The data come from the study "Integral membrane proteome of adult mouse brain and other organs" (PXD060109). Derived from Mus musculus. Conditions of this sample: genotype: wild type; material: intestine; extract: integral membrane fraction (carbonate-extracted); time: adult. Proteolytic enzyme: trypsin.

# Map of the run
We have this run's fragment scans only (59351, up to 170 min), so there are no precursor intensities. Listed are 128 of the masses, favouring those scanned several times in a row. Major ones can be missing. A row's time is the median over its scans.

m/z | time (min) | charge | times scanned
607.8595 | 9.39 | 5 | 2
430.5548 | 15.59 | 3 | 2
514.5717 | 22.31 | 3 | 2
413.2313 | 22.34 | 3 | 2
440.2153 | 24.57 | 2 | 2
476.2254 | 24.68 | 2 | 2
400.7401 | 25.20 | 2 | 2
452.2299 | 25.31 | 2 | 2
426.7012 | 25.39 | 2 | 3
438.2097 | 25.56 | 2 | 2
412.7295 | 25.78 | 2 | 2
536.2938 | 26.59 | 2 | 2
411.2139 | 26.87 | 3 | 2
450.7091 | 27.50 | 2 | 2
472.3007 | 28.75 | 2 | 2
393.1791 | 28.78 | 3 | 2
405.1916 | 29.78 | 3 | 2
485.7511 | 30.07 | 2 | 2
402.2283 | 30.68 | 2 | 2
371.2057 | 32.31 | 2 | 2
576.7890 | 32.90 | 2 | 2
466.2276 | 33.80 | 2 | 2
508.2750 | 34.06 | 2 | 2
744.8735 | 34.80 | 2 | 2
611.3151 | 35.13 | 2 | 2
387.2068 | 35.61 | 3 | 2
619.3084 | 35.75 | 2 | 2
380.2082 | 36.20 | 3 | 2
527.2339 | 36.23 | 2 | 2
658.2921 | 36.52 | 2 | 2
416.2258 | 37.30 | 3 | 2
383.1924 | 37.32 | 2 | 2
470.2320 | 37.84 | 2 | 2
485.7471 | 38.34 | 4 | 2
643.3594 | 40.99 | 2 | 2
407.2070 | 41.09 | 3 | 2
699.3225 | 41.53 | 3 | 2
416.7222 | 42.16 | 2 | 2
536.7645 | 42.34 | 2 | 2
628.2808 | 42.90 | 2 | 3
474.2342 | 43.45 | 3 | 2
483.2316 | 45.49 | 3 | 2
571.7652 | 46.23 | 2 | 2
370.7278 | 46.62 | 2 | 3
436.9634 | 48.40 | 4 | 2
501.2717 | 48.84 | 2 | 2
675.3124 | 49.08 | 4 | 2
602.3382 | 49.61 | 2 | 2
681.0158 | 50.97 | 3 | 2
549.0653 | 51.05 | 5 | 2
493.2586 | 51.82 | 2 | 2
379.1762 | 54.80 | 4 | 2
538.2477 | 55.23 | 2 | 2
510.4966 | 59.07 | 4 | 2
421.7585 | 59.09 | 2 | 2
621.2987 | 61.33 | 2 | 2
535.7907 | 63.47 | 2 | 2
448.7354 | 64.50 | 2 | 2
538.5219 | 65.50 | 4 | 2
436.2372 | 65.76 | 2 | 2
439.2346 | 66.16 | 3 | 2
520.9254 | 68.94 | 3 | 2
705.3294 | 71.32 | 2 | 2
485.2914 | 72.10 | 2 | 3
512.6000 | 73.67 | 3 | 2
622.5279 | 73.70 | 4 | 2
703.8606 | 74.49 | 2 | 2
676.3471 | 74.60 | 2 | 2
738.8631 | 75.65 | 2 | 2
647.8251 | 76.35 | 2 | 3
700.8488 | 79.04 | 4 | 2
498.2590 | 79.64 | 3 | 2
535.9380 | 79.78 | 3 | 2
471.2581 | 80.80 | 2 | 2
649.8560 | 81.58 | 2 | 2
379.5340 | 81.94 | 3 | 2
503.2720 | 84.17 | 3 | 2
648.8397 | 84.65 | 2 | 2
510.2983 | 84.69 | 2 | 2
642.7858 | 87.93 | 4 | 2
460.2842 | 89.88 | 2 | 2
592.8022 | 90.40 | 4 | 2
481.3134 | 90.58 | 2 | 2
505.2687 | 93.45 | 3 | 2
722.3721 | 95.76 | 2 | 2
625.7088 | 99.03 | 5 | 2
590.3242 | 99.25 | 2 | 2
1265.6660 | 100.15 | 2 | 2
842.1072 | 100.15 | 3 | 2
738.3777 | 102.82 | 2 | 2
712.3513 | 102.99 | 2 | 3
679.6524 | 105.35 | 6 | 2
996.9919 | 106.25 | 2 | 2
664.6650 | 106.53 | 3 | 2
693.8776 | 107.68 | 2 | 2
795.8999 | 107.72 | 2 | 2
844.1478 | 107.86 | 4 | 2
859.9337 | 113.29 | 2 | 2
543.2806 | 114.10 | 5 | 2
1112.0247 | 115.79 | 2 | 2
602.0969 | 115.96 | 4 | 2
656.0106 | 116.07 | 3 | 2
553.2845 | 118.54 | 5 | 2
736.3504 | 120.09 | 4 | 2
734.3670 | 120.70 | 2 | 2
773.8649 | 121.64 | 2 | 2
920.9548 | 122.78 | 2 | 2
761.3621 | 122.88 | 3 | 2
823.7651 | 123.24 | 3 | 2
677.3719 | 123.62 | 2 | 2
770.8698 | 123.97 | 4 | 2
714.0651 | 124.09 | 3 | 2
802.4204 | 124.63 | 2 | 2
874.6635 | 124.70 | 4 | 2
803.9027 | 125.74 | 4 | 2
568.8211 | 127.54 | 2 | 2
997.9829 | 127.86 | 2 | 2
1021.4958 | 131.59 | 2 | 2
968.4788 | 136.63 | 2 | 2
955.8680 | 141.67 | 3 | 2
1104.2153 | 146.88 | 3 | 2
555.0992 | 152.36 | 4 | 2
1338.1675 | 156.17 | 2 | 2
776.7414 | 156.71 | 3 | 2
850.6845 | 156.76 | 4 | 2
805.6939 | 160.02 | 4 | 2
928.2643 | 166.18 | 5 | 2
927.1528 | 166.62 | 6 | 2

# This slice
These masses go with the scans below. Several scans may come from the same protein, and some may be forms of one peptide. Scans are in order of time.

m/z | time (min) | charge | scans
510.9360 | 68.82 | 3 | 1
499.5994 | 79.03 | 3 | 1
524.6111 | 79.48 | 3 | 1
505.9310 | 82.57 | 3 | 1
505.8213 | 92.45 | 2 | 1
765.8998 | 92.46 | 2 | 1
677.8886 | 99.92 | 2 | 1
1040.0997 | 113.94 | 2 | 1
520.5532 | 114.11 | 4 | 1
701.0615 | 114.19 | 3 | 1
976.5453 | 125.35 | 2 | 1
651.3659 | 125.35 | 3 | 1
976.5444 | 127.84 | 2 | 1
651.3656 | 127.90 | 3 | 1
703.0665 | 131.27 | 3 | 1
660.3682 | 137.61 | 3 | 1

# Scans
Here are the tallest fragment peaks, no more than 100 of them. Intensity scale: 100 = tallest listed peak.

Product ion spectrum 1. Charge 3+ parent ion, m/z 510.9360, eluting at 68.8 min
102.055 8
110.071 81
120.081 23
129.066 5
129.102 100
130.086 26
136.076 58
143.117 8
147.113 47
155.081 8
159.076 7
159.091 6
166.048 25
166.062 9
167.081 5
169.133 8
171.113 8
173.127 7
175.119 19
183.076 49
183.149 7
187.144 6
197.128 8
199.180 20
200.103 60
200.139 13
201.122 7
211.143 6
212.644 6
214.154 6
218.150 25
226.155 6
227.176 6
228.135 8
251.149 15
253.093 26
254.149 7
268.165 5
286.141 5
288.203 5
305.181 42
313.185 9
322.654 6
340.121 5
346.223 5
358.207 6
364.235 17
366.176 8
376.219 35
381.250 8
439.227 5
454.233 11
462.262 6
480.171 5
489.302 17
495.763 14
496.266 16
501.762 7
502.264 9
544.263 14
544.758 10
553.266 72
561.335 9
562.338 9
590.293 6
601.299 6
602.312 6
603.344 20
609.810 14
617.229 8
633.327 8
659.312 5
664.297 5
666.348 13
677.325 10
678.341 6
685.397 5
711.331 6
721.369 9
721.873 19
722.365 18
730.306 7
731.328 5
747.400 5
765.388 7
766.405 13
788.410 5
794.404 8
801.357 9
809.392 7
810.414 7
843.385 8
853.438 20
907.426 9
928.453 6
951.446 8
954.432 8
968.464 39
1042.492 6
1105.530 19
Labelled peaks: none
Peptide: not identified

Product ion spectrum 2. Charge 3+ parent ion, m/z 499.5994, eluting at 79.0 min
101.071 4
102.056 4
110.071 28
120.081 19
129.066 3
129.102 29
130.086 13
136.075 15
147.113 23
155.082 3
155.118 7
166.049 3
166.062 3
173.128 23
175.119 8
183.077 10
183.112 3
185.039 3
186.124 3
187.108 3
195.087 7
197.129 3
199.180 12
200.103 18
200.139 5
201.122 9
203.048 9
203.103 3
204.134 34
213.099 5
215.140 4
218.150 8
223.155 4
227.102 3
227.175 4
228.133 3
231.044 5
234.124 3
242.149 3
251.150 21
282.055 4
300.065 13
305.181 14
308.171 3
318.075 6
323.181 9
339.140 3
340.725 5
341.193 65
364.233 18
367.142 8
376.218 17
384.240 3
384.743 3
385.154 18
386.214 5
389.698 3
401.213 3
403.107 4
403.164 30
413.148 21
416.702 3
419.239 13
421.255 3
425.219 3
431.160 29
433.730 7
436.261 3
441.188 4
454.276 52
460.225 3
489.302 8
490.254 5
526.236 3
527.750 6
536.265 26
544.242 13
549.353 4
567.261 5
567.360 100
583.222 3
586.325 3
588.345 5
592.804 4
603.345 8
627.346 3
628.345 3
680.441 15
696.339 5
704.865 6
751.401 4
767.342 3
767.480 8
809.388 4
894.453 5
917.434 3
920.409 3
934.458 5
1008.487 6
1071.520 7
Labelled peaks: 147.113 -> y1, 218.150 -> y2, 305.181 -> y3, 376.218 -> y4, 489.302 -> y5, 603.345 -> y6, 934.458 -> y9, 1071.520 -> y10, 536.265 -> y10++, 592.804 -> y11++, 200.103 -> b2, 894.453 -> b8, 1008.487 -> b9, 129.102 -> y1-H2O, 130.086 -> y1-NH3, 200.139 -> y2-H2O, 201.122 -> y2-NH3, 917.434 -> y9-NH3, 527.750 -> y10-NH3++, 704.865 -> y13-NH3++, 183.077 -> b2-NH3, 364.233 -> internal-IIH, 101.071 -> immonium Q, 110.071 -> immonium H, 120.081 -> immonium F
Peptide: AQIIHD(-h2o)SFNLASAK (60%); alternatively AQIIHDS(-h2o)FNLASAK (25%)
These differ only in where the modification sits.

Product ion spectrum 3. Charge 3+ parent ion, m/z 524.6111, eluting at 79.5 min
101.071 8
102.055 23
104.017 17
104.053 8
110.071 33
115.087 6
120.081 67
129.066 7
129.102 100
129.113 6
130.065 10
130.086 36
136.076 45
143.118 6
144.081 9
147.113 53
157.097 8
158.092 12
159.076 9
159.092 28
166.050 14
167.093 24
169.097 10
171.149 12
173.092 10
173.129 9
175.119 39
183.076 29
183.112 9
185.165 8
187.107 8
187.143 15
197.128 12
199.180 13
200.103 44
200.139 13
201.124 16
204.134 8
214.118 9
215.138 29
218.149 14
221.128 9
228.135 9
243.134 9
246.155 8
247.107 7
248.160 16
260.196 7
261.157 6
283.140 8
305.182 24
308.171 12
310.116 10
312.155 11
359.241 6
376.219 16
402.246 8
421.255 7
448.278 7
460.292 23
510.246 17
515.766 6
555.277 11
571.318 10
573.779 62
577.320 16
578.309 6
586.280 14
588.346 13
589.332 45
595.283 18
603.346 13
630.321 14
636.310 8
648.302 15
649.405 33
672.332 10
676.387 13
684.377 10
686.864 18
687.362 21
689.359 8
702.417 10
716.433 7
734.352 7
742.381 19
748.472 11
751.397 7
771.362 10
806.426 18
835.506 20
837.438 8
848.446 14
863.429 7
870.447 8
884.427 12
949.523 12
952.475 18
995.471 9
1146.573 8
Labelled peaks: 147.113 -> y1, 218.149 -> y2, 305.182 -> y3, 376.219 -> y4, 603.346 -> y6, 837.438 -> y8, 952.475 -> y9, 573.779 -> y10++, 630.321 -> y11++, 686.864 -> y12++, 200.103 -> b2, 129.102 -> y1-H2O, 130.086 -> y1-NH3, 200.139 -> y2-H2O, 201.124 -> y2-NH3, 742.381 -> y13-NH3++, 183.076 -> b2-NH3, 421.255 -> internal-IIH(cam), 101.071 -> immonium Q, 110.071 -> immonium H, 120.081 -> immonium F, 687.362 -> y12++ 13C
Peptide: AQIIH(cam)DSFNLASAK (90%)

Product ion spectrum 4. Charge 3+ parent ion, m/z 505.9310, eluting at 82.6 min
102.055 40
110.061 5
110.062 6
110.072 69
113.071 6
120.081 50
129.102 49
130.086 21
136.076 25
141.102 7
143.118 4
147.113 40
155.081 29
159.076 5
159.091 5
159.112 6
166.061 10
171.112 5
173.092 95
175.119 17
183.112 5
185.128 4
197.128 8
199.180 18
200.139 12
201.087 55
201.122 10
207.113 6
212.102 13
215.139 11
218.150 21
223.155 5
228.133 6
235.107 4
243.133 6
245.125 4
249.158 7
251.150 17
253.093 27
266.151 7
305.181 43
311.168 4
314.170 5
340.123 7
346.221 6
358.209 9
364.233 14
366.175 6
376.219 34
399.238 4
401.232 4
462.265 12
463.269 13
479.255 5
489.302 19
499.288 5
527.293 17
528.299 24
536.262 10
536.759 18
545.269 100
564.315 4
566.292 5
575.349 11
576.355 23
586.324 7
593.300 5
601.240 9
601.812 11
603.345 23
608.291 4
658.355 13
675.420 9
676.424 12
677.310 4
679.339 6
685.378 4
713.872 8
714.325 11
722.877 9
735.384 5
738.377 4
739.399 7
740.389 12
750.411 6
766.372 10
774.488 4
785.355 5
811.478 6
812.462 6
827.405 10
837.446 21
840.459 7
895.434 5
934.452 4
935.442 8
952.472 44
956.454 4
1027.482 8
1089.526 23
Compared with scan 3, this peptide measures about 56.04 Da lighter. The peaks in common include scan 3's y1, y2, y3, y4, y6, y8 and y9.
Labelled peaks: 147.113 -> y1, 218.150 -> y2, 305.181 -> y3, 376.219 -> y4, 489.302 -> y5, 603.345 -> y6, 750.411 -> y7, 837.446 -> y8, 952.472 -> y9, 1089.526 -> y10, 545.269 -> y10++, 601.812 -> y11++, 658.355 -> y12++, 722.877 -> y13++, 201.087 -> b2, 314.170 -> b3, 564.315 -> b5, 679.339 -> b6, 766.372 -> b7, 1027.482 -> b9, 129.102 -> y1-H2O, 130.086 -> y1-NH3, 200.139 -> y2-H2O, 201.122 -> y2-NH3, 358.209 -> y4-H2O, 586.324 -> y6-NH3, 935.442 -> y9-NH3, 536.262 -> y10-H2O++, 536.759 -> y10-NH3++, 593.300 -> y11-NH3++, 713.872 -> y13-H2O++, 895.434 -> b8-H2O, 173.092 -> a2, 738.377 -> a7, 159.076 -> internal-AS, 185.128 -> internal-LA, 207.113 -> internal-SF-CO, 215.139 -> internal-Q(deam)I-CO, 223.155 -> internal-IH-CO, 228.133 -> internal-NL, 235.107 -> internal-SF, 243.133 -> internal-Q(deam)I, 251.150 -> internal-IH, 253.093 -> internal-HD, 340.123 -> internal-HDS, 364.233 -> internal-IIH, 366.175 -> internal-IHD, 110.072 -> immonium H, 120.081 -> immonium F
Peptide: AQ(deam)IIHDSFNLASAK (99%)

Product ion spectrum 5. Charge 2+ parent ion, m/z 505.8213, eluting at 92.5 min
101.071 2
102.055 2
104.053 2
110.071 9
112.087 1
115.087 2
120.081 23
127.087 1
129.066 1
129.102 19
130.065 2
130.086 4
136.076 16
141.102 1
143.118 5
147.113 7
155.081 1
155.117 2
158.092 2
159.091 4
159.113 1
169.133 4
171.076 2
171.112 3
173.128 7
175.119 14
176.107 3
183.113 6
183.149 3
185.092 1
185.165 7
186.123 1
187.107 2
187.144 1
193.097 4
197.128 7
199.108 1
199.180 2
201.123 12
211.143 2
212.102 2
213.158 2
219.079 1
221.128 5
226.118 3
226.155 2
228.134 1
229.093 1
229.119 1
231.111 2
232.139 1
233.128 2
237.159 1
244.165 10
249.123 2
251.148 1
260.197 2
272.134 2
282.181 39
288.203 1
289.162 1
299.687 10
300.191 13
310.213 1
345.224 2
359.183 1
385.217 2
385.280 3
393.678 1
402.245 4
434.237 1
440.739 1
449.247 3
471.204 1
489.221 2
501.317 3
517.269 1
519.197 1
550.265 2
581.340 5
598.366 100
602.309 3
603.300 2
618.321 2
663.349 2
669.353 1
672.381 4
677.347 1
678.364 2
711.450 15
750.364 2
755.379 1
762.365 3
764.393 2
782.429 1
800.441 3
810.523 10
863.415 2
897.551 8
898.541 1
Labelled peaks: 175.119 -> y1, 289.162 -> y2, 402.245 -> y3, 501.317 -> y4, 598.366 -> y5, 299.687 -> y5++, 711.450 -> y6, 810.523 -> y7, 897.551 -> y8, 201.123 -> b2, 300.191 -> b3, 158.092 -> y1-NH3, 272.134 -> y2-NH3, 385.217 -> y3-NH3, 581.340 -> y5-NH3, 183.113 -> b2-H2O, 282.181 -> b3-H2O, 173.128 -> a2, 159.113 -> internal-SV-CO, 169.133 -> internal-PV-CO, 183.149 -> internal-IP-CO, 185.165 -> internal-VI-CO, 187.107 -> internal-SV, 197.128 -> internal-PV, 211.143 -> internal-IP, 213.158 -> internal-VI, 228.134 -> internal-IN, 310.213 -> internal-VIP, 112.087 -> immonium R-NH3
Peptide: LSVIPVINR (99%)

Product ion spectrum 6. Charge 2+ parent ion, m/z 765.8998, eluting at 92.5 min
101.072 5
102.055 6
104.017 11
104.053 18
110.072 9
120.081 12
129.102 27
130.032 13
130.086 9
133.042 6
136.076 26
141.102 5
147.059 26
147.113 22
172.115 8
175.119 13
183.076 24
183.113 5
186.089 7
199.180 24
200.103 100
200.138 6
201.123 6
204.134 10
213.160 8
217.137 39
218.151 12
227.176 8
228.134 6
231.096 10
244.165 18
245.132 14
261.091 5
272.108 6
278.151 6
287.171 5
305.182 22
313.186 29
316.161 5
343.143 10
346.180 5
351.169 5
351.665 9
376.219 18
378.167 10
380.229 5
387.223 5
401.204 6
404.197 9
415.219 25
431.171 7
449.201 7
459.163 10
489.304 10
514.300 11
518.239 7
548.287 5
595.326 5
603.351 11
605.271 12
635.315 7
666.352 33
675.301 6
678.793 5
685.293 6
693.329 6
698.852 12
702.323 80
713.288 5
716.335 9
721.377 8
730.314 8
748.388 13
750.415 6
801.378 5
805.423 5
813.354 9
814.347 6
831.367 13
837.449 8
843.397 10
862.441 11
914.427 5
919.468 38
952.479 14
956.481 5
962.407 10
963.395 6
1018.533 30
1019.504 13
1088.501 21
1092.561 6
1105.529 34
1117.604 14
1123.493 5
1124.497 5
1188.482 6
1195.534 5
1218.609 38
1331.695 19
Relative to scan 3, this peptide measures about 41.03 Da lighter. Shared peaks include that scan's b2, y1, y2, y3, y4, y6, y8 and y9. Moved by the same mass, divided by the ion's charge: that scan's y12++ to 666.352.
Labelled peaks: 147.113 -> y1, 218.151 -> y2, 305.182 -> y3, 376.219 -> y4, 489.304 -> y5, 603.351 -> y6, 750.415 -> y7, 837.449 -> y8, 952.479 -> y9, 1105.529 -> y10, 1218.609 -> y11, 1331.695 -> y12, 666.352 -> y12++, 200.103 -> b2, 313.186 -> b3, 129.102 -> y1-H2O, 130.086 -> y1-NH3, 200.138 -> y2-H2O, 201.123 -> y2-NH3, 287.171 -> y3-H2O, 1088.501 -> y10-NH3, 721.377 -> y13-H2O++, 183.076 -> b2-NH3, 380.229 -> internal-IIH(ox), 101.072 -> immonium Q, 110.072 -> immonium H, 120.081 -> immonium F
Peptide: AQIIH(ox)DSFNLASAK (90%)

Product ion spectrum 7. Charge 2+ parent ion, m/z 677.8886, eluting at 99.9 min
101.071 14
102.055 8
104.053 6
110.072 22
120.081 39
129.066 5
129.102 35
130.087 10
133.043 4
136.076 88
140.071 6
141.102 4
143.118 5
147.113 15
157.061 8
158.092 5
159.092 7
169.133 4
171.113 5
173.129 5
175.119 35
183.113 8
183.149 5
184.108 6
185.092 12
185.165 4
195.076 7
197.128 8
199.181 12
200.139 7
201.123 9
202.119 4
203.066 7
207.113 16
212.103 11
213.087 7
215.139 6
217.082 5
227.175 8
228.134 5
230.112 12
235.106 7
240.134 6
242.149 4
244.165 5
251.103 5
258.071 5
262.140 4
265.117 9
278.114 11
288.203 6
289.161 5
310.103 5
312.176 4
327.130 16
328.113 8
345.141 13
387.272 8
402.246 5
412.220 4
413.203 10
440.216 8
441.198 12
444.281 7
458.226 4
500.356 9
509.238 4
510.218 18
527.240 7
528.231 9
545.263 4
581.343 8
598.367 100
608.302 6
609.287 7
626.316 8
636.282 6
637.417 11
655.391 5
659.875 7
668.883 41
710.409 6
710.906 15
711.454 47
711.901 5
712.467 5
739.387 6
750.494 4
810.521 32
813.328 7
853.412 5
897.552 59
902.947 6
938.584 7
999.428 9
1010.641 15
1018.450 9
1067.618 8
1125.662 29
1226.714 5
Compared with scan 5, the neutral mass is about 344.13 Da heavier. Shared peaks include scan 5's y1, y2, y3, y5, y6, y7 and y8. Moved by the same mass: scan 5's b2 to 545.263 (b5 here).
Labelled peaks: 175.119 -> y1, 289.161 -> y2, 402.246 -> y3, 598.367 -> y5, 711.454 -> y6, 810.521 -> y7, 897.552 -> y8, 1010.641 -> y9, 1125.662 -> y10, 1226.714 -> y11, 230.112 -> b2, 345.141 -> b3, 458.226 -> b4, 545.263 -> b5, 158.092 -> y1-NH3, 581.343 -> y5-NH3, 212.103 -> b2-H2O, 213.087 -> b2-NH3, 327.130 -> b3-H2O, 328.113 -> b3-NH3, 440.216 -> b4-H2O, 441.198 -> b4-NH3, 528.231 -> b5-NH3, 626.316 -> b6-H2O, 101.071 -> a1, 202.119 -> a2, 668.883 -> precursor-H2O++, 169.133 -> internal-PV-CO, 173.129 -> internal-LS-CO, 183.113 -> internal-LS-H2O, 197.128 -> internal-PV, 200.139 -> internal-IN-CO, 201.123 -> internal-LS, 217.082 -> internal-TD, 228.134 -> internal-IN
Peptide: QTDLSVIPVINR (99%)

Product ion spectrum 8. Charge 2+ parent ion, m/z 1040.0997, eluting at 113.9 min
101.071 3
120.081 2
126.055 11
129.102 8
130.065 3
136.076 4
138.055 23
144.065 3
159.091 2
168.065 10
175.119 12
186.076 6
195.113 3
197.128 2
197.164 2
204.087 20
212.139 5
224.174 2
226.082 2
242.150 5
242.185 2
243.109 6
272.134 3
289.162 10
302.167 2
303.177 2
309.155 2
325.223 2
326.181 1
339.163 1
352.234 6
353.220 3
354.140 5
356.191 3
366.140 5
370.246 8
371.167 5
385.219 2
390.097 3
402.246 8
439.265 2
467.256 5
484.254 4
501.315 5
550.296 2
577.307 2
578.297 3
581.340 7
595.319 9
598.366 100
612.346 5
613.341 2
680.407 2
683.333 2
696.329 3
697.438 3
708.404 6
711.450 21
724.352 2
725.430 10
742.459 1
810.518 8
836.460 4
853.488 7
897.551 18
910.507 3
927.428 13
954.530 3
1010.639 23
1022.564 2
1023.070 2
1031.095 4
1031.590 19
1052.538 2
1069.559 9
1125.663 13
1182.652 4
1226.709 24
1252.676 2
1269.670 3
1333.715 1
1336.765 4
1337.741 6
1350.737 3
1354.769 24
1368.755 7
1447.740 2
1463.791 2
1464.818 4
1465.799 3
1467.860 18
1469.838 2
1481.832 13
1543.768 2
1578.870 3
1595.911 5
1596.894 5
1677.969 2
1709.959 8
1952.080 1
Compared with scan 7, the neutral mass is about 724.42 Da heavier. The peaks in common include that scan's y3, y5, y6, y7, y8, y9, y10 and y11. Shifted by that mass: scan 7's b2 to 954.530 (b8 here), b3 to 1069.559 (b9 here), b4 to 1182.652 (b10 here), b5 to 1269.670 (b11 here).
Labelled peaks: 175.119 -> y1, 289.162 -> y2, 402.246 -> y3, 501.315 -> y4, 598.366 -> y5, 711.450 -> y6, 810.518 -> y7, 897.551 -> y8, 1010.639 -> y9, 1125.663 -> y10, 1226.709 -> y11, 1354.769 -> y12, 1467.860 -> y13, 1595.911 -> y14, 1709.959 -> y15, 242.185 -> b2, 370.246 -> b3, 612.346 -> b5, 725.430 -> b6, 853.488 -> b7, 954.530 -> b8, 1069.559 -> b9, 1182.652 -> b10, 1269.670 -> b11, 1368.755 -> b12, 1481.832 -> b13, 1578.870 -> b14, 1677.969 -> b15, 272.134 -> y2-NH3, 385.219 -> y3-NH3, 581.340 -> y5-NH3, 1336.765 -> y12-H2O, 1337.741 -> y12-NH3, 910.507 -> y16-H2O++, 224.174 -> b2-H2O, 352.234 -> b3-H2O, 353.220 -> b3-NH3, 467.256 -> b4-NH3, 595.319 -> b5-NH3, 708.404 -> b6-NH3, 836.460 -> b7-NH3, 1052.538 -> b9-NH3, 1350.737 -> b12-H2O, 1464.818 -> b13-NH3, 697.438 -> a6, 1031.095 -> precursor-H2O++, 1031.590 -> precursor-NH3++, 197.128 -> internal-PV, 242.150 -> internal-LQ, 243.109 -> internal-QN, 356.191 -> internal-LQN, 371.167 -> internal-QNQ, 484.254 -> internal-LQNQ, 101.071 -> immonium Q
Peptide: KLQNQLQTDLSVIPVINR (99%)

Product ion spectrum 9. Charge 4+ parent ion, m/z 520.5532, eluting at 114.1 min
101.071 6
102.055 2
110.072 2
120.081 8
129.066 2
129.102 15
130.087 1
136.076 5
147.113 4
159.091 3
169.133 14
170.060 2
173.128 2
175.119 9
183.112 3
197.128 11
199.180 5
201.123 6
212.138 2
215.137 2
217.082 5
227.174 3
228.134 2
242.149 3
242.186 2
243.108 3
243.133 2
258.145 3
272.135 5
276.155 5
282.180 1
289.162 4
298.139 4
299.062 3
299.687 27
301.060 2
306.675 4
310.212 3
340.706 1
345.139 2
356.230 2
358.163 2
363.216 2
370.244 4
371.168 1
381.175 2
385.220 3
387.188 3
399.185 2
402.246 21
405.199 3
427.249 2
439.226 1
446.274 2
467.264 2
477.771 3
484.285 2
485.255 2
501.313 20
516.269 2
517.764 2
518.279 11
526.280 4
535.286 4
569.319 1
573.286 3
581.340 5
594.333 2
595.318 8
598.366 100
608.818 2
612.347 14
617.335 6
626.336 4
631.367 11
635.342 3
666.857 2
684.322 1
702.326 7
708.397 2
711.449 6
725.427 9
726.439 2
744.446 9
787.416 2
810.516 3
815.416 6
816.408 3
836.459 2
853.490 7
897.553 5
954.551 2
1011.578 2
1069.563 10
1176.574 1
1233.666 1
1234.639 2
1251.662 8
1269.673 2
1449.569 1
Same neutral mass as scan 8, at another charge and at about the same time. Shared peaks include that scan's y1, y2, y3, y4, y5, y6, y7 and y8.
Labelled peaks: 175.119 -> y1, 289.162 -> y2, 402.246 -> y3, 501.313 -> y4, 598.366 -> y5, 299.687 -> y5++, 711.449 -> y6, 356.230 -> y6++, 810.516 -> y7, 897.553 -> y8, 242.186 -> b2, 370.244 -> b3, 484.285 -> b4, 612.347 -> b5, 306.675 -> b5++, 725.427 -> b6, 363.216 -> b6++, 853.490 -> b7, 427.249 -> b7++, 477.771 -> b8++, 1069.563 -> b9, 535.286 -> b9++, 1269.673 -> b11, 635.342 -> b11++, 272.135 -> y2-NH3, 385.220 -> y3-NH3, 581.340 -> y5-NH3, 467.264 -> b4-NH3, 594.333 -> b5-H2O, 595.318 -> b5-NH3, 708.397 -> b6-NH3, 836.459 -> b7-NH3, 526.280 -> b9-H2O++, 1251.662 -> b11-H2O, 626.336 -> b11-H2O++, 169.133 -> internal-PV-CO, 173.128 -> internal-LS-CO, 183.112 -> internal-LS-H2O, 197.128 -> internal-PV, 201.123 -> internal-LS, 217.082 -> internal-TD, 228.134 -> internal-IN, 242.149 -> internal-LQ, 243.108 -> internal-QN, 310.212 -> internal-VIP, 345.139 -> internal-QTD, 371.168 -> internal-QNQ, 101.071 -> immonium Q
Peptide: KLQNQLQTDLSVIPVINR (99%)

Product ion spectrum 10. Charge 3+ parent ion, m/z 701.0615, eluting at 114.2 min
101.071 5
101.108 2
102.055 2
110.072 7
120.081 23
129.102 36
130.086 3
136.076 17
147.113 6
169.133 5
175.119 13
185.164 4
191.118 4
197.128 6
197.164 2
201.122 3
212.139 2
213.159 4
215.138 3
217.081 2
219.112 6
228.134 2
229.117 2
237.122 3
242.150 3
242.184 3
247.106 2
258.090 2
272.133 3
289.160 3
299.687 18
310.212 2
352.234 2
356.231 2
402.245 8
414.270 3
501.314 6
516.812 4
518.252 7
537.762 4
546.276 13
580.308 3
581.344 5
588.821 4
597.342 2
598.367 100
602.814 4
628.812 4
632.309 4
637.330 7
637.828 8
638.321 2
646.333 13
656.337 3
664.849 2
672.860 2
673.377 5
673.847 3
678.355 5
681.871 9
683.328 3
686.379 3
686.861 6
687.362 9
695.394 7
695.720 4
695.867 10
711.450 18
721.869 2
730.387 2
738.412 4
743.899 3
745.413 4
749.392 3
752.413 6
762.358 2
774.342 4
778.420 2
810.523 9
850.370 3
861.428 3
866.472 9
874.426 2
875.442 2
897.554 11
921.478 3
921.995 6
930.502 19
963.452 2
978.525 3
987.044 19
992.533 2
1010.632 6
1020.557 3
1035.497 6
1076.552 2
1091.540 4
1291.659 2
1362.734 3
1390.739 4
Relative to scan 8, this peptide measures about 21.98 Da heavier. The peaks in common include that scan's y2, y3, y4, y5, y6, y7, y8 and y9. Moved by the same mass: scan 8's b9 to 1091.540, b11 to 1291.659, b12 to 1390.739.
Labelled peaks: 175.119 -> y1, 289.160 -> y2, 402.245 -> y3, 501.314 -> y4, 598.367 -> y5, 299.687 -> y5++, 711.450 -> y6, 356.231 -> y6++, 810.523 -> y7, 897.554 -> y8, 1010.632 -> y9, 745.413 -> y13++, 866.472 -> y15++, 930.502 -> y16++, 987.044 -> y17++, 242.184 -> b2, 1091.540 -> b9, 546.276 -> b9++, 602.814 -> b10++, 1291.659 -> b11, 646.333 -> b11++, 1390.739 -> b12, 695.867 -> b12++, 752.413 -> b13++, 272.133 -> y2-NH3, 581.344 -> y5-NH3, 921.995 -> y16-NH3++, 978.525 -> y17-NH3++, 352.234 -> b3-H2O, 537.762 -> b9-NH3++, 637.330 -> b11-H2O++, 637.828 -> b11-NH3++, 686.861 -> b12-H2O++, 687.362 -> b12-NH3++, 743.899 -> b13-NH3++, 101.108 -> a1, 1362.734 -> a12, 695.394 -> precursor-NH3+++, 169.133 -> internal-PV-CO, 185.164 -> internal-VI-CO, 197.128 -> internal-PV, 201.122 -> internal-LS, 213.159 -> internal-VI, 228.134 -> internal-IN, 242.150 -> internal-LQ, 310.212 -> internal-VIP, 101.071 -> immonium Q
Peptide: KLQNQLQTDLSVIPVINR with a sodium ion in place of a proton (+21.982 Da) (unlocalised) (90%)

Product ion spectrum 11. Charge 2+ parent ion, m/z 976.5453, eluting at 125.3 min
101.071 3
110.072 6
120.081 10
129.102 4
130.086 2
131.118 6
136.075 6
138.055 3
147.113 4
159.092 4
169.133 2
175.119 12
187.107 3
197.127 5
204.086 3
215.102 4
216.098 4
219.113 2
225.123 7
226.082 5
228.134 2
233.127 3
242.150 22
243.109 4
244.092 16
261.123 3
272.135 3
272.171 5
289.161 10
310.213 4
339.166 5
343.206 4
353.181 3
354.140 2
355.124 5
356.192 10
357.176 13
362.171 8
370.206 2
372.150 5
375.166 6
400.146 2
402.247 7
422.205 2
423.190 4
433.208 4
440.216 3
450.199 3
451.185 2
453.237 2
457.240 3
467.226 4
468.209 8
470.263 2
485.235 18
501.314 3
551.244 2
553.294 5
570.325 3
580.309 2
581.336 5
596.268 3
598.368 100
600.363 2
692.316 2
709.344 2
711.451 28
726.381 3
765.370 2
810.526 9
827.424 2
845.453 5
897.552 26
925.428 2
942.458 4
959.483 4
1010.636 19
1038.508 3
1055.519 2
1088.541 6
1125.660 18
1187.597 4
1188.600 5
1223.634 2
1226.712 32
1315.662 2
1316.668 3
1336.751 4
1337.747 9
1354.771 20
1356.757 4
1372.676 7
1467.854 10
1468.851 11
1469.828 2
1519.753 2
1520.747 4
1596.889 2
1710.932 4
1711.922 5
Against scan 9, this peptide measures about 127.11 Da lighter. Recurring here: that scan's y1, y2, y3, y4, y5, y6, y7 and y8. Moved by the same mass: that scan's b5 to 485.235 (b4 here), b7 to 726.381 (b6 here), b9 to 942.458 (b8 here).
Labelled peaks: 175.119 -> y1, 289.161 -> y2, 402.247 -> y3, 501.314 -> y4, 598.368 -> y5, 711.451 -> y6, 810.526 -> y7, 897.552 -> y8, 1010.636 -> y9, 1125.660 -> y10, 1226.712 -> y11, 1354.771 -> y12, 1467.854 -> y13, 1596.889 -> y14, 1710.932 -> y15, 242.150 -> b2, 356.192 -> b3, 485.235 -> b4, 726.381 -> b6, 827.424 -> b7, 942.458 -> b8, 272.135 -> y2-NH3, 581.336 -> y5-NH3, 1336.751 -> y12-H2O, 1337.747 -> y12-NH3, 225.123 -> b2-NH3, 339.166 -> b3-NH3, 467.226 -> b4-H2O, 468.209 -> b4-NH3, 580.309 -> b5-H2O, 709.344 -> b6-NH3, 925.428 -> b8-NH3, 1038.508 -> b9-NH3, 1223.634 -> b11-H2O, 457.240 -> a4, 169.133 -> internal-PV-CO, 187.107 -> internal-SV, 197.127 -> internal-PV, 216.098 -> internal-NQ(deam)-CO, 228.134 -> internal-IN, 243.109 -> internal-QN, 244.092 -> internal-NQ(deam), 310.213 -> internal-VIP, 357.176 -> internal-NQ(deam)L, 372.150 -> internal-QNQ(deam), 101.071 -> immonium Q, 1468.851 -> y13 13C, 1711.922 -> y15 13C
Peptide: LQNQ(deam)LQTDLSVIPVINR (75%); alternatively LQN(deam)QLQTDLSVIPVINR (25%)
These differ only in where the modification sits.

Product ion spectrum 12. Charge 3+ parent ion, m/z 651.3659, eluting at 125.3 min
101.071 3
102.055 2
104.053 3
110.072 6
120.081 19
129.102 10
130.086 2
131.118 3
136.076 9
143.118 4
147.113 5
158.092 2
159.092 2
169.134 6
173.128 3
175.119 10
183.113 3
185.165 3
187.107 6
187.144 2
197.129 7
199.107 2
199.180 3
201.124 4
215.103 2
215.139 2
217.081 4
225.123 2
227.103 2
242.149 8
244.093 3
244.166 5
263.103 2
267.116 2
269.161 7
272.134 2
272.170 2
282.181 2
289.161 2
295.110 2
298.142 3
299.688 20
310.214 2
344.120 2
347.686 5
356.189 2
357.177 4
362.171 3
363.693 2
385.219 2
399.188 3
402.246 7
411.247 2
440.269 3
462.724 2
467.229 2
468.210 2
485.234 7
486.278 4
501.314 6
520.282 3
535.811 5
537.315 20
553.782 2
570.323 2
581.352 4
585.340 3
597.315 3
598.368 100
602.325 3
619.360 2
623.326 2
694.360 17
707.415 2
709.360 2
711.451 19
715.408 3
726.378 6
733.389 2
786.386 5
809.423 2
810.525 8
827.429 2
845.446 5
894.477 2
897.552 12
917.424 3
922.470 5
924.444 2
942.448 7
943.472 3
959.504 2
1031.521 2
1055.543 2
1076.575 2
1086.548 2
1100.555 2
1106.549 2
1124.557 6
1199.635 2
Against scan 9, the neutral mass is about 127.11 Da lighter. Shared peaks include scan 9's y2, y3, y4, y5, y5++, y6, y7 and y8. Shifted by that mass: that scan's b4 to 357.177 (b3 here), b5 to 485.234 (b4 here), b7 to 726.378 (b6 here), b9 to 942.448 (b8 here).
Labelled peaks: 175.119 -> y1, 289.161 -> y2, 402.246 -> y3, 501.314 -> y4, 598.368 -> y5, 299.688 -> y5++, 711.451 -> y6, 810.525 -> y7, 897.552 -> y8, 242.149 -> b2, 357.177 -> b3, 485.234 -> b4, 726.378 -> b6, 827.429 -> b7, 942.448 -> b8, 1055.543 -> b9, 158.092 -> y1-NH3, 272.134 -> y2-NH3, 385.219 -> y3-NH3, 440.269 -> y8-H2O++, 225.123 -> b2-NH3, 467.229 -> b4-H2O, 468.210 -> b4-NH3, 709.360 -> b6-NH3, 809.423 -> b7-H2O, 924.444 -> b8-H2O, 1124.557 -> b10-H2O, 169.134 -> internal-PV-CO, 173.128 -> internal-LS-CO, 183.113 -> internal-LS-H2O, 187.107 -> internal-SV, 197.129 -> internal-PV, 201.124 -> internal-LS, 217.081 -> internal-TD, 244.093 -> internal-QN(deam), 310.214 -> internal-VIP, 101.071 -> immonium Q
Peptide: LQN(deam)QLQTDLSVIPVINR (80%); alternatively LQNQ(deam)LQTDLSVIPVINR (15%)
These differ only in where the modification sits.

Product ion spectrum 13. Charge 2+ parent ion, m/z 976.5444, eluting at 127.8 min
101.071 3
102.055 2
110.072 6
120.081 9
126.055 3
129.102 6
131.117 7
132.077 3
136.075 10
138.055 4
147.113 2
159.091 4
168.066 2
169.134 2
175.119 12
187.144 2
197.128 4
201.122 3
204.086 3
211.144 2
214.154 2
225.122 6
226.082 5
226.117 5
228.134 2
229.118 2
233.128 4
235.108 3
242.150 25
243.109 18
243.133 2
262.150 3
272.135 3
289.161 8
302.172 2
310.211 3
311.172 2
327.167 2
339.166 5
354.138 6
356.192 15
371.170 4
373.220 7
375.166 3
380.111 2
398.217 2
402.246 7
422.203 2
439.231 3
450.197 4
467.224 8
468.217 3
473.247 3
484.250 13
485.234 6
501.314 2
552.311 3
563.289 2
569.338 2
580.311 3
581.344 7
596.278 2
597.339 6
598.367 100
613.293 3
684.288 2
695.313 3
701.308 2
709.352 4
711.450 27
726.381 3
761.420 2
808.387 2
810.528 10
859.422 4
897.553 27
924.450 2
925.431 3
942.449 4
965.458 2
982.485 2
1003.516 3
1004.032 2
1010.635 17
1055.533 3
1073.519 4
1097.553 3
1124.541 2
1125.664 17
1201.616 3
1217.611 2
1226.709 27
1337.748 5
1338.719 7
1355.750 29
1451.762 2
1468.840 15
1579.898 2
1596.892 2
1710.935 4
Compared with scan 9, this peptide measures about 127.11 Da lighter. The peaks in common include that scan's y1, y2, y3, y4, y5, y6 and y8. Moved by the same mass: that scan's b7 to 726.381 (b6 here), b9 to 942.449 (b8 here).
Labelled peaks: 175.119 -> y1, 289.161 -> y2, 402.246 -> y3, 501.314 -> y4, 598.367 -> y5, 711.450 -> y6, 897.553 -> y8, 1010.635 -> y9, 1125.664 -> y10, 1226.709 -> y11, 1355.750 -> y12, 1468.840 -> y13, 1596.892 -> y14, 1710.935 -> y15, 242.150 -> b2, 356.192 -> b3, 484.250 -> b4, 597.339 -> b5, 726.381 -> b6, 942.449 -> b8, 1055.533 -> b9, 1451.762 -> b13, 272.135 -> y2-NH3, 581.344 -> y5-NH3, 1337.748 -> y12-H2O, 1338.719 -> y12-NH3, 225.122 -> b2-NH3, 339.166 -> b3-NH3, 467.224 -> b4-NH3, 580.311 -> b5-NH3, 709.352 -> b6-NH3, 924.450 -> b8-H2O, 925.431 -> b8-NH3, 214.154 -> a2, 569.338 -> a5, 169.134 -> internal-PV-CO, 197.128 -> internal-PV, 201.122 -> internal-LS, 211.144 -> internal-IP, 228.134 -> internal-IN, 229.118 -> internal-DL, 243.109 -> internal-QN, 243.133 -> internal-LQ(deam), 310.211 -> internal-VIP, 371.170 -> internal-QNQ, 485.234 -> internal-NQLQ(deam), 101.071 -> immonium Q
Peptide: LQNQLQ(deam)TDLSVIPVINR (99%)

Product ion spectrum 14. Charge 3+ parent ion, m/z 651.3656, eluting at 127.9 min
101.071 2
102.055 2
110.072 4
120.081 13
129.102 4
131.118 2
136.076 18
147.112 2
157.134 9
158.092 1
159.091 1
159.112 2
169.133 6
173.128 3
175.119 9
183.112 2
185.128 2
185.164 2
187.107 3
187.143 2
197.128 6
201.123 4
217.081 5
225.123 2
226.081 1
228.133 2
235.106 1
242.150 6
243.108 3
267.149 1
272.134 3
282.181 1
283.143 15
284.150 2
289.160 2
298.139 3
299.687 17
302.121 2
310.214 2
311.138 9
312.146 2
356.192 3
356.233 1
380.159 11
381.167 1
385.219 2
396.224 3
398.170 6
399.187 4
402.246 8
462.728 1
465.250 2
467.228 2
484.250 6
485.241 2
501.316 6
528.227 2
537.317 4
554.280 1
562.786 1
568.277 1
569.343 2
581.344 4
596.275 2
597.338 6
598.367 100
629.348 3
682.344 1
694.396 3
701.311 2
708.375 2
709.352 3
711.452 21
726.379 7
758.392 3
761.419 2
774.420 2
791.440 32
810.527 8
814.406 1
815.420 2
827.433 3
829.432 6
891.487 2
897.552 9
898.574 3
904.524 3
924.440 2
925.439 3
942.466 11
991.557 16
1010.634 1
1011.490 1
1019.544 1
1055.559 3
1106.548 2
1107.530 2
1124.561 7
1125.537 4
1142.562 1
The same neutral mass as scan 13, in a different charge state and at about the same time. Shared peaks include scan 13's y1, y2, y3, y4, y5, y6, y8 and y9.
Labelled peaks: 175.119 -> y1, 289.160 -> y2, 402.246 -> y3, 501.316 -> y4, 598.367 -> y5, 299.687 -> y5++, 711.452 -> y6, 356.233 -> y6++, 810.527 -> y7, 897.552 -> y8, 1010.634 -> y9, 242.150 -> b2, 356.192 -> b3, 484.250 -> b4, 597.338 -> b5, 726.379 -> b6, 827.433 -> b7, 942.466 -> b8, 1142.562 -> b10, 158.092 -> y1-NH3, 272.134 -> y2-NH3, 385.219 -> y3-NH3, 581.344 -> y5-NH3, 225.123 -> b2-NH3, 467.228 -> b4-NH3, 708.375 -> b6-H2O, 709.352 -> b6-NH3, 924.440 -> b8-H2O, 925.439 -> b8-NH3, 1124.561 -> b10-H2O, 1125.537 -> b10-NH3, 569.343 -> a5, 159.112 -> internal-SV-CO, 169.133 -> internal-PV-CO, 173.128 -> internal-LS-CO, 183.112 -> internal-LS-H2O, 187.107 -> internal-SV, 197.128 -> internal-PV, 201.123 -> internal-LS, 217.081 -> internal-TD, 228.133 -> internal-IN, 243.108 -> internal-QN, 310.214 -> internal-VIP, 101.071 -> immonium Q
Peptide: LQNQLQ(deam)TDLSVIPVINR (98%)

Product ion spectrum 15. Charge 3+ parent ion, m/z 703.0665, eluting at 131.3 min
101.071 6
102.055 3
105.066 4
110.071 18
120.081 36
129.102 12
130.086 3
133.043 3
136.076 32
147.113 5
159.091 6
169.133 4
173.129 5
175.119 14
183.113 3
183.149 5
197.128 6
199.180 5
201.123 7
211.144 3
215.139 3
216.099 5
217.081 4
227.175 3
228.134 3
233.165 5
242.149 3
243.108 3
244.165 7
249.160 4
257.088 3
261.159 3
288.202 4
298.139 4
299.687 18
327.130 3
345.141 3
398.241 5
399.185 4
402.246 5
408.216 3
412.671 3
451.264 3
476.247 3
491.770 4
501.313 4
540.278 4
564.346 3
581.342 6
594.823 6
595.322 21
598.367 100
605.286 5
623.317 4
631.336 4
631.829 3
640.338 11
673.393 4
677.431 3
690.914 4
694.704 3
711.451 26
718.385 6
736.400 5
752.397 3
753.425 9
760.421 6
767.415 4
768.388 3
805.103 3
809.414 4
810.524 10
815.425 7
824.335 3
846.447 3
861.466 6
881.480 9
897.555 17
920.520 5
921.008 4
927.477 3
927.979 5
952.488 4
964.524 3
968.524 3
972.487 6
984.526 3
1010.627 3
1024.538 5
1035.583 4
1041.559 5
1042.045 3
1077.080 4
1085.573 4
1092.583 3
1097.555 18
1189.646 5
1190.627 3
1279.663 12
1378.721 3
Labelled peaks: 175.119 -> y1, 402.246 -> y3, 501.313 -> y4, 598.367 -> y5, 299.687 -> y5++, 711.451 -> y6, 810.524 -> y7, 897.555 -> y8, 1010.627 -> y9, 398.241 -> b3, 640.338 -> b5, 753.425 -> b6, 881.480 -> b7, 491.770 -> b8++, 1097.555 -> b9, 581.342 -> y5-NH3, 623.317 -> b5-NH3, 736.400 -> b6-NH3, 964.524 -> b8-H2O, 540.278 -> b9-H2O++, 1279.663 -> b11-H2O, 1378.721 -> b12-H2O, 129.102 -> a1, 169.133 -> internal-PV-CO, 173.129 -> internal-LS-CO, 183.113 -> internal-LS-H2O, 183.149 -> internal-IP-CO, 197.128 -> internal-PV, 201.123 -> internal-LS, 211.144 -> internal-IP, 217.081 -> internal-TD, 228.134 -> internal-IN, 242.149 -> internal-LQ, 243.108 -> internal-QN, 327.130 -> internal-QTD-H2O, 345.141 -> internal-QTD, 101.071 -> immonium Q
Peptide: K(fo)LQNQLQTDLSVIPVINR (15%); alternatively (fo)-KLQNQLQTDLSVIPVINR (15%); alternatively another sequence or form (70%)
These differ only in where the modification sits.

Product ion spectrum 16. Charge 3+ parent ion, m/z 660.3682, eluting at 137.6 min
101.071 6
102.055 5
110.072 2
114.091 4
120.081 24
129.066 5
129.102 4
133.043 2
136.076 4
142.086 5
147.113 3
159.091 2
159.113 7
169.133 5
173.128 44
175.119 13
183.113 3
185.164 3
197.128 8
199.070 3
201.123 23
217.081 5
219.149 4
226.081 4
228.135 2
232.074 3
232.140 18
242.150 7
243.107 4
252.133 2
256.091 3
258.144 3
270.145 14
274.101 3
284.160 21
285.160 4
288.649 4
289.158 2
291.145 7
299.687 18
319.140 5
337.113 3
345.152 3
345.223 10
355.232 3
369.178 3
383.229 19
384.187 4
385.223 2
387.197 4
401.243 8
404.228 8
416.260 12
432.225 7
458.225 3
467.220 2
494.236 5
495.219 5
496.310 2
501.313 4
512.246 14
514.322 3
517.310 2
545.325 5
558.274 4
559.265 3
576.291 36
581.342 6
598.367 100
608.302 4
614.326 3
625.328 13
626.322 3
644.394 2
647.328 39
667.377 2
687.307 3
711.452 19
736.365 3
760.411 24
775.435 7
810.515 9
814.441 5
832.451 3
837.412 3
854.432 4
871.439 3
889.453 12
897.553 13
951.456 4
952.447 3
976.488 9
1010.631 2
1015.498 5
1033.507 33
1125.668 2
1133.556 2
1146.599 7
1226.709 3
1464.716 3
Against scan 14, this peptide measures about 27.01 Da heavier. The peaks in common include scan 14's y2, y4, y5, y5++, y6, y7, y8 and y9. Moved by the same mass: scan 14's b7 to 854.432.
Labelled peaks: 175.119 -> y1, 289.158 -> y2, 501.313 -> y4, 598.367 -> y5, 299.687 -> y5++, 711.452 -> y6, 810.515 -> y7, 897.553 -> y8, 1010.631 -> y9, 1125.668 -> y10, 1226.709 -> y11, 142.086 -> b1, 270.145 -> b2, 384.187 -> b3, 512.246 -> b4, 625.328 -> b5, 854.432 -> b7, 385.223 -> y3-NH3, 581.342 -> y5-NH3, 252.133 -> b2-H2O, 494.236 -> b4-H2O, 495.219 -> b4-NH3, 608.302 -> b5-NH3, 736.365 -> b6-NH3, 837.412 -> b7-NH3, 951.456 -> b8-H2O, 952.447 -> b8-NH3, 114.091 -> a1, 242.150 -> a2, 458.225 -> internal-LQTD, 101.071 -> immonium Q
Peptide: (fo)-LQNQLQTDLSVIPVINR (85%); alternatively another sequence or form (15%)

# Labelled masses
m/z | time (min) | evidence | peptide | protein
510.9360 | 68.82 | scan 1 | not assigned | -
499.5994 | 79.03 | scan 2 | AQIIHD(-h2o)SFNLASAK (site uncertain) | Anpep
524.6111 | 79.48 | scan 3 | AQIIH(cam)DSFNLASAK | Anpep
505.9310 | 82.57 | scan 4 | AQ(deam)IIHDSFNLASAK | Anpep
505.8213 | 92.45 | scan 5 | LSVIPVINR | Anpep
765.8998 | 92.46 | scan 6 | AQIIH(ox)DSFNLASAK | Anpep
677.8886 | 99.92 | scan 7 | QTDLSVIPVINR | Anpep
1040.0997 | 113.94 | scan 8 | KLQNQLQTDLSVIPVINR | Anpep
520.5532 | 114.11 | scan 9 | KLQNQLQTDLSVIPVINR | Anpep
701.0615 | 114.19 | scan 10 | KLQNQLQTDLSVIPVINR and a sodium ion in place of a proton (+21.982 Da), position not fixed by the fragments | Anpep
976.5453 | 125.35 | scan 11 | LQNQ(deam)LQTDLSVIPVINR (site uncertain) | Anpep
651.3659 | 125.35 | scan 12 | LQN(deam)QLQTDLSVIPVINR (site uncertain) | Anpep
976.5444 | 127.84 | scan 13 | LQNQLQ(deam)TDLSVIPVINR | Anpep
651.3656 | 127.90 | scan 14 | LQNQLQ(deam)TDLSVIPVINR | Anpep
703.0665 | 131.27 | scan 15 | K(fo)LQNQLQTDLSVIPVINR (only a guess) | Anpep, if the peptide is right
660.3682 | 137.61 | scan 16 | (fo)-LQNQLQTDLSVIPVINR | Anpep

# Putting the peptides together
- Scans 2, 3, 4, 5, 6, 7, 8, 9, 10, 11, 12, 13, 14 and 16: 5 peptides of Aminopeptidase N (Anpep, P97449). These scans cover residues 640-671 of its 966 residues. Scan 15 may belong here too.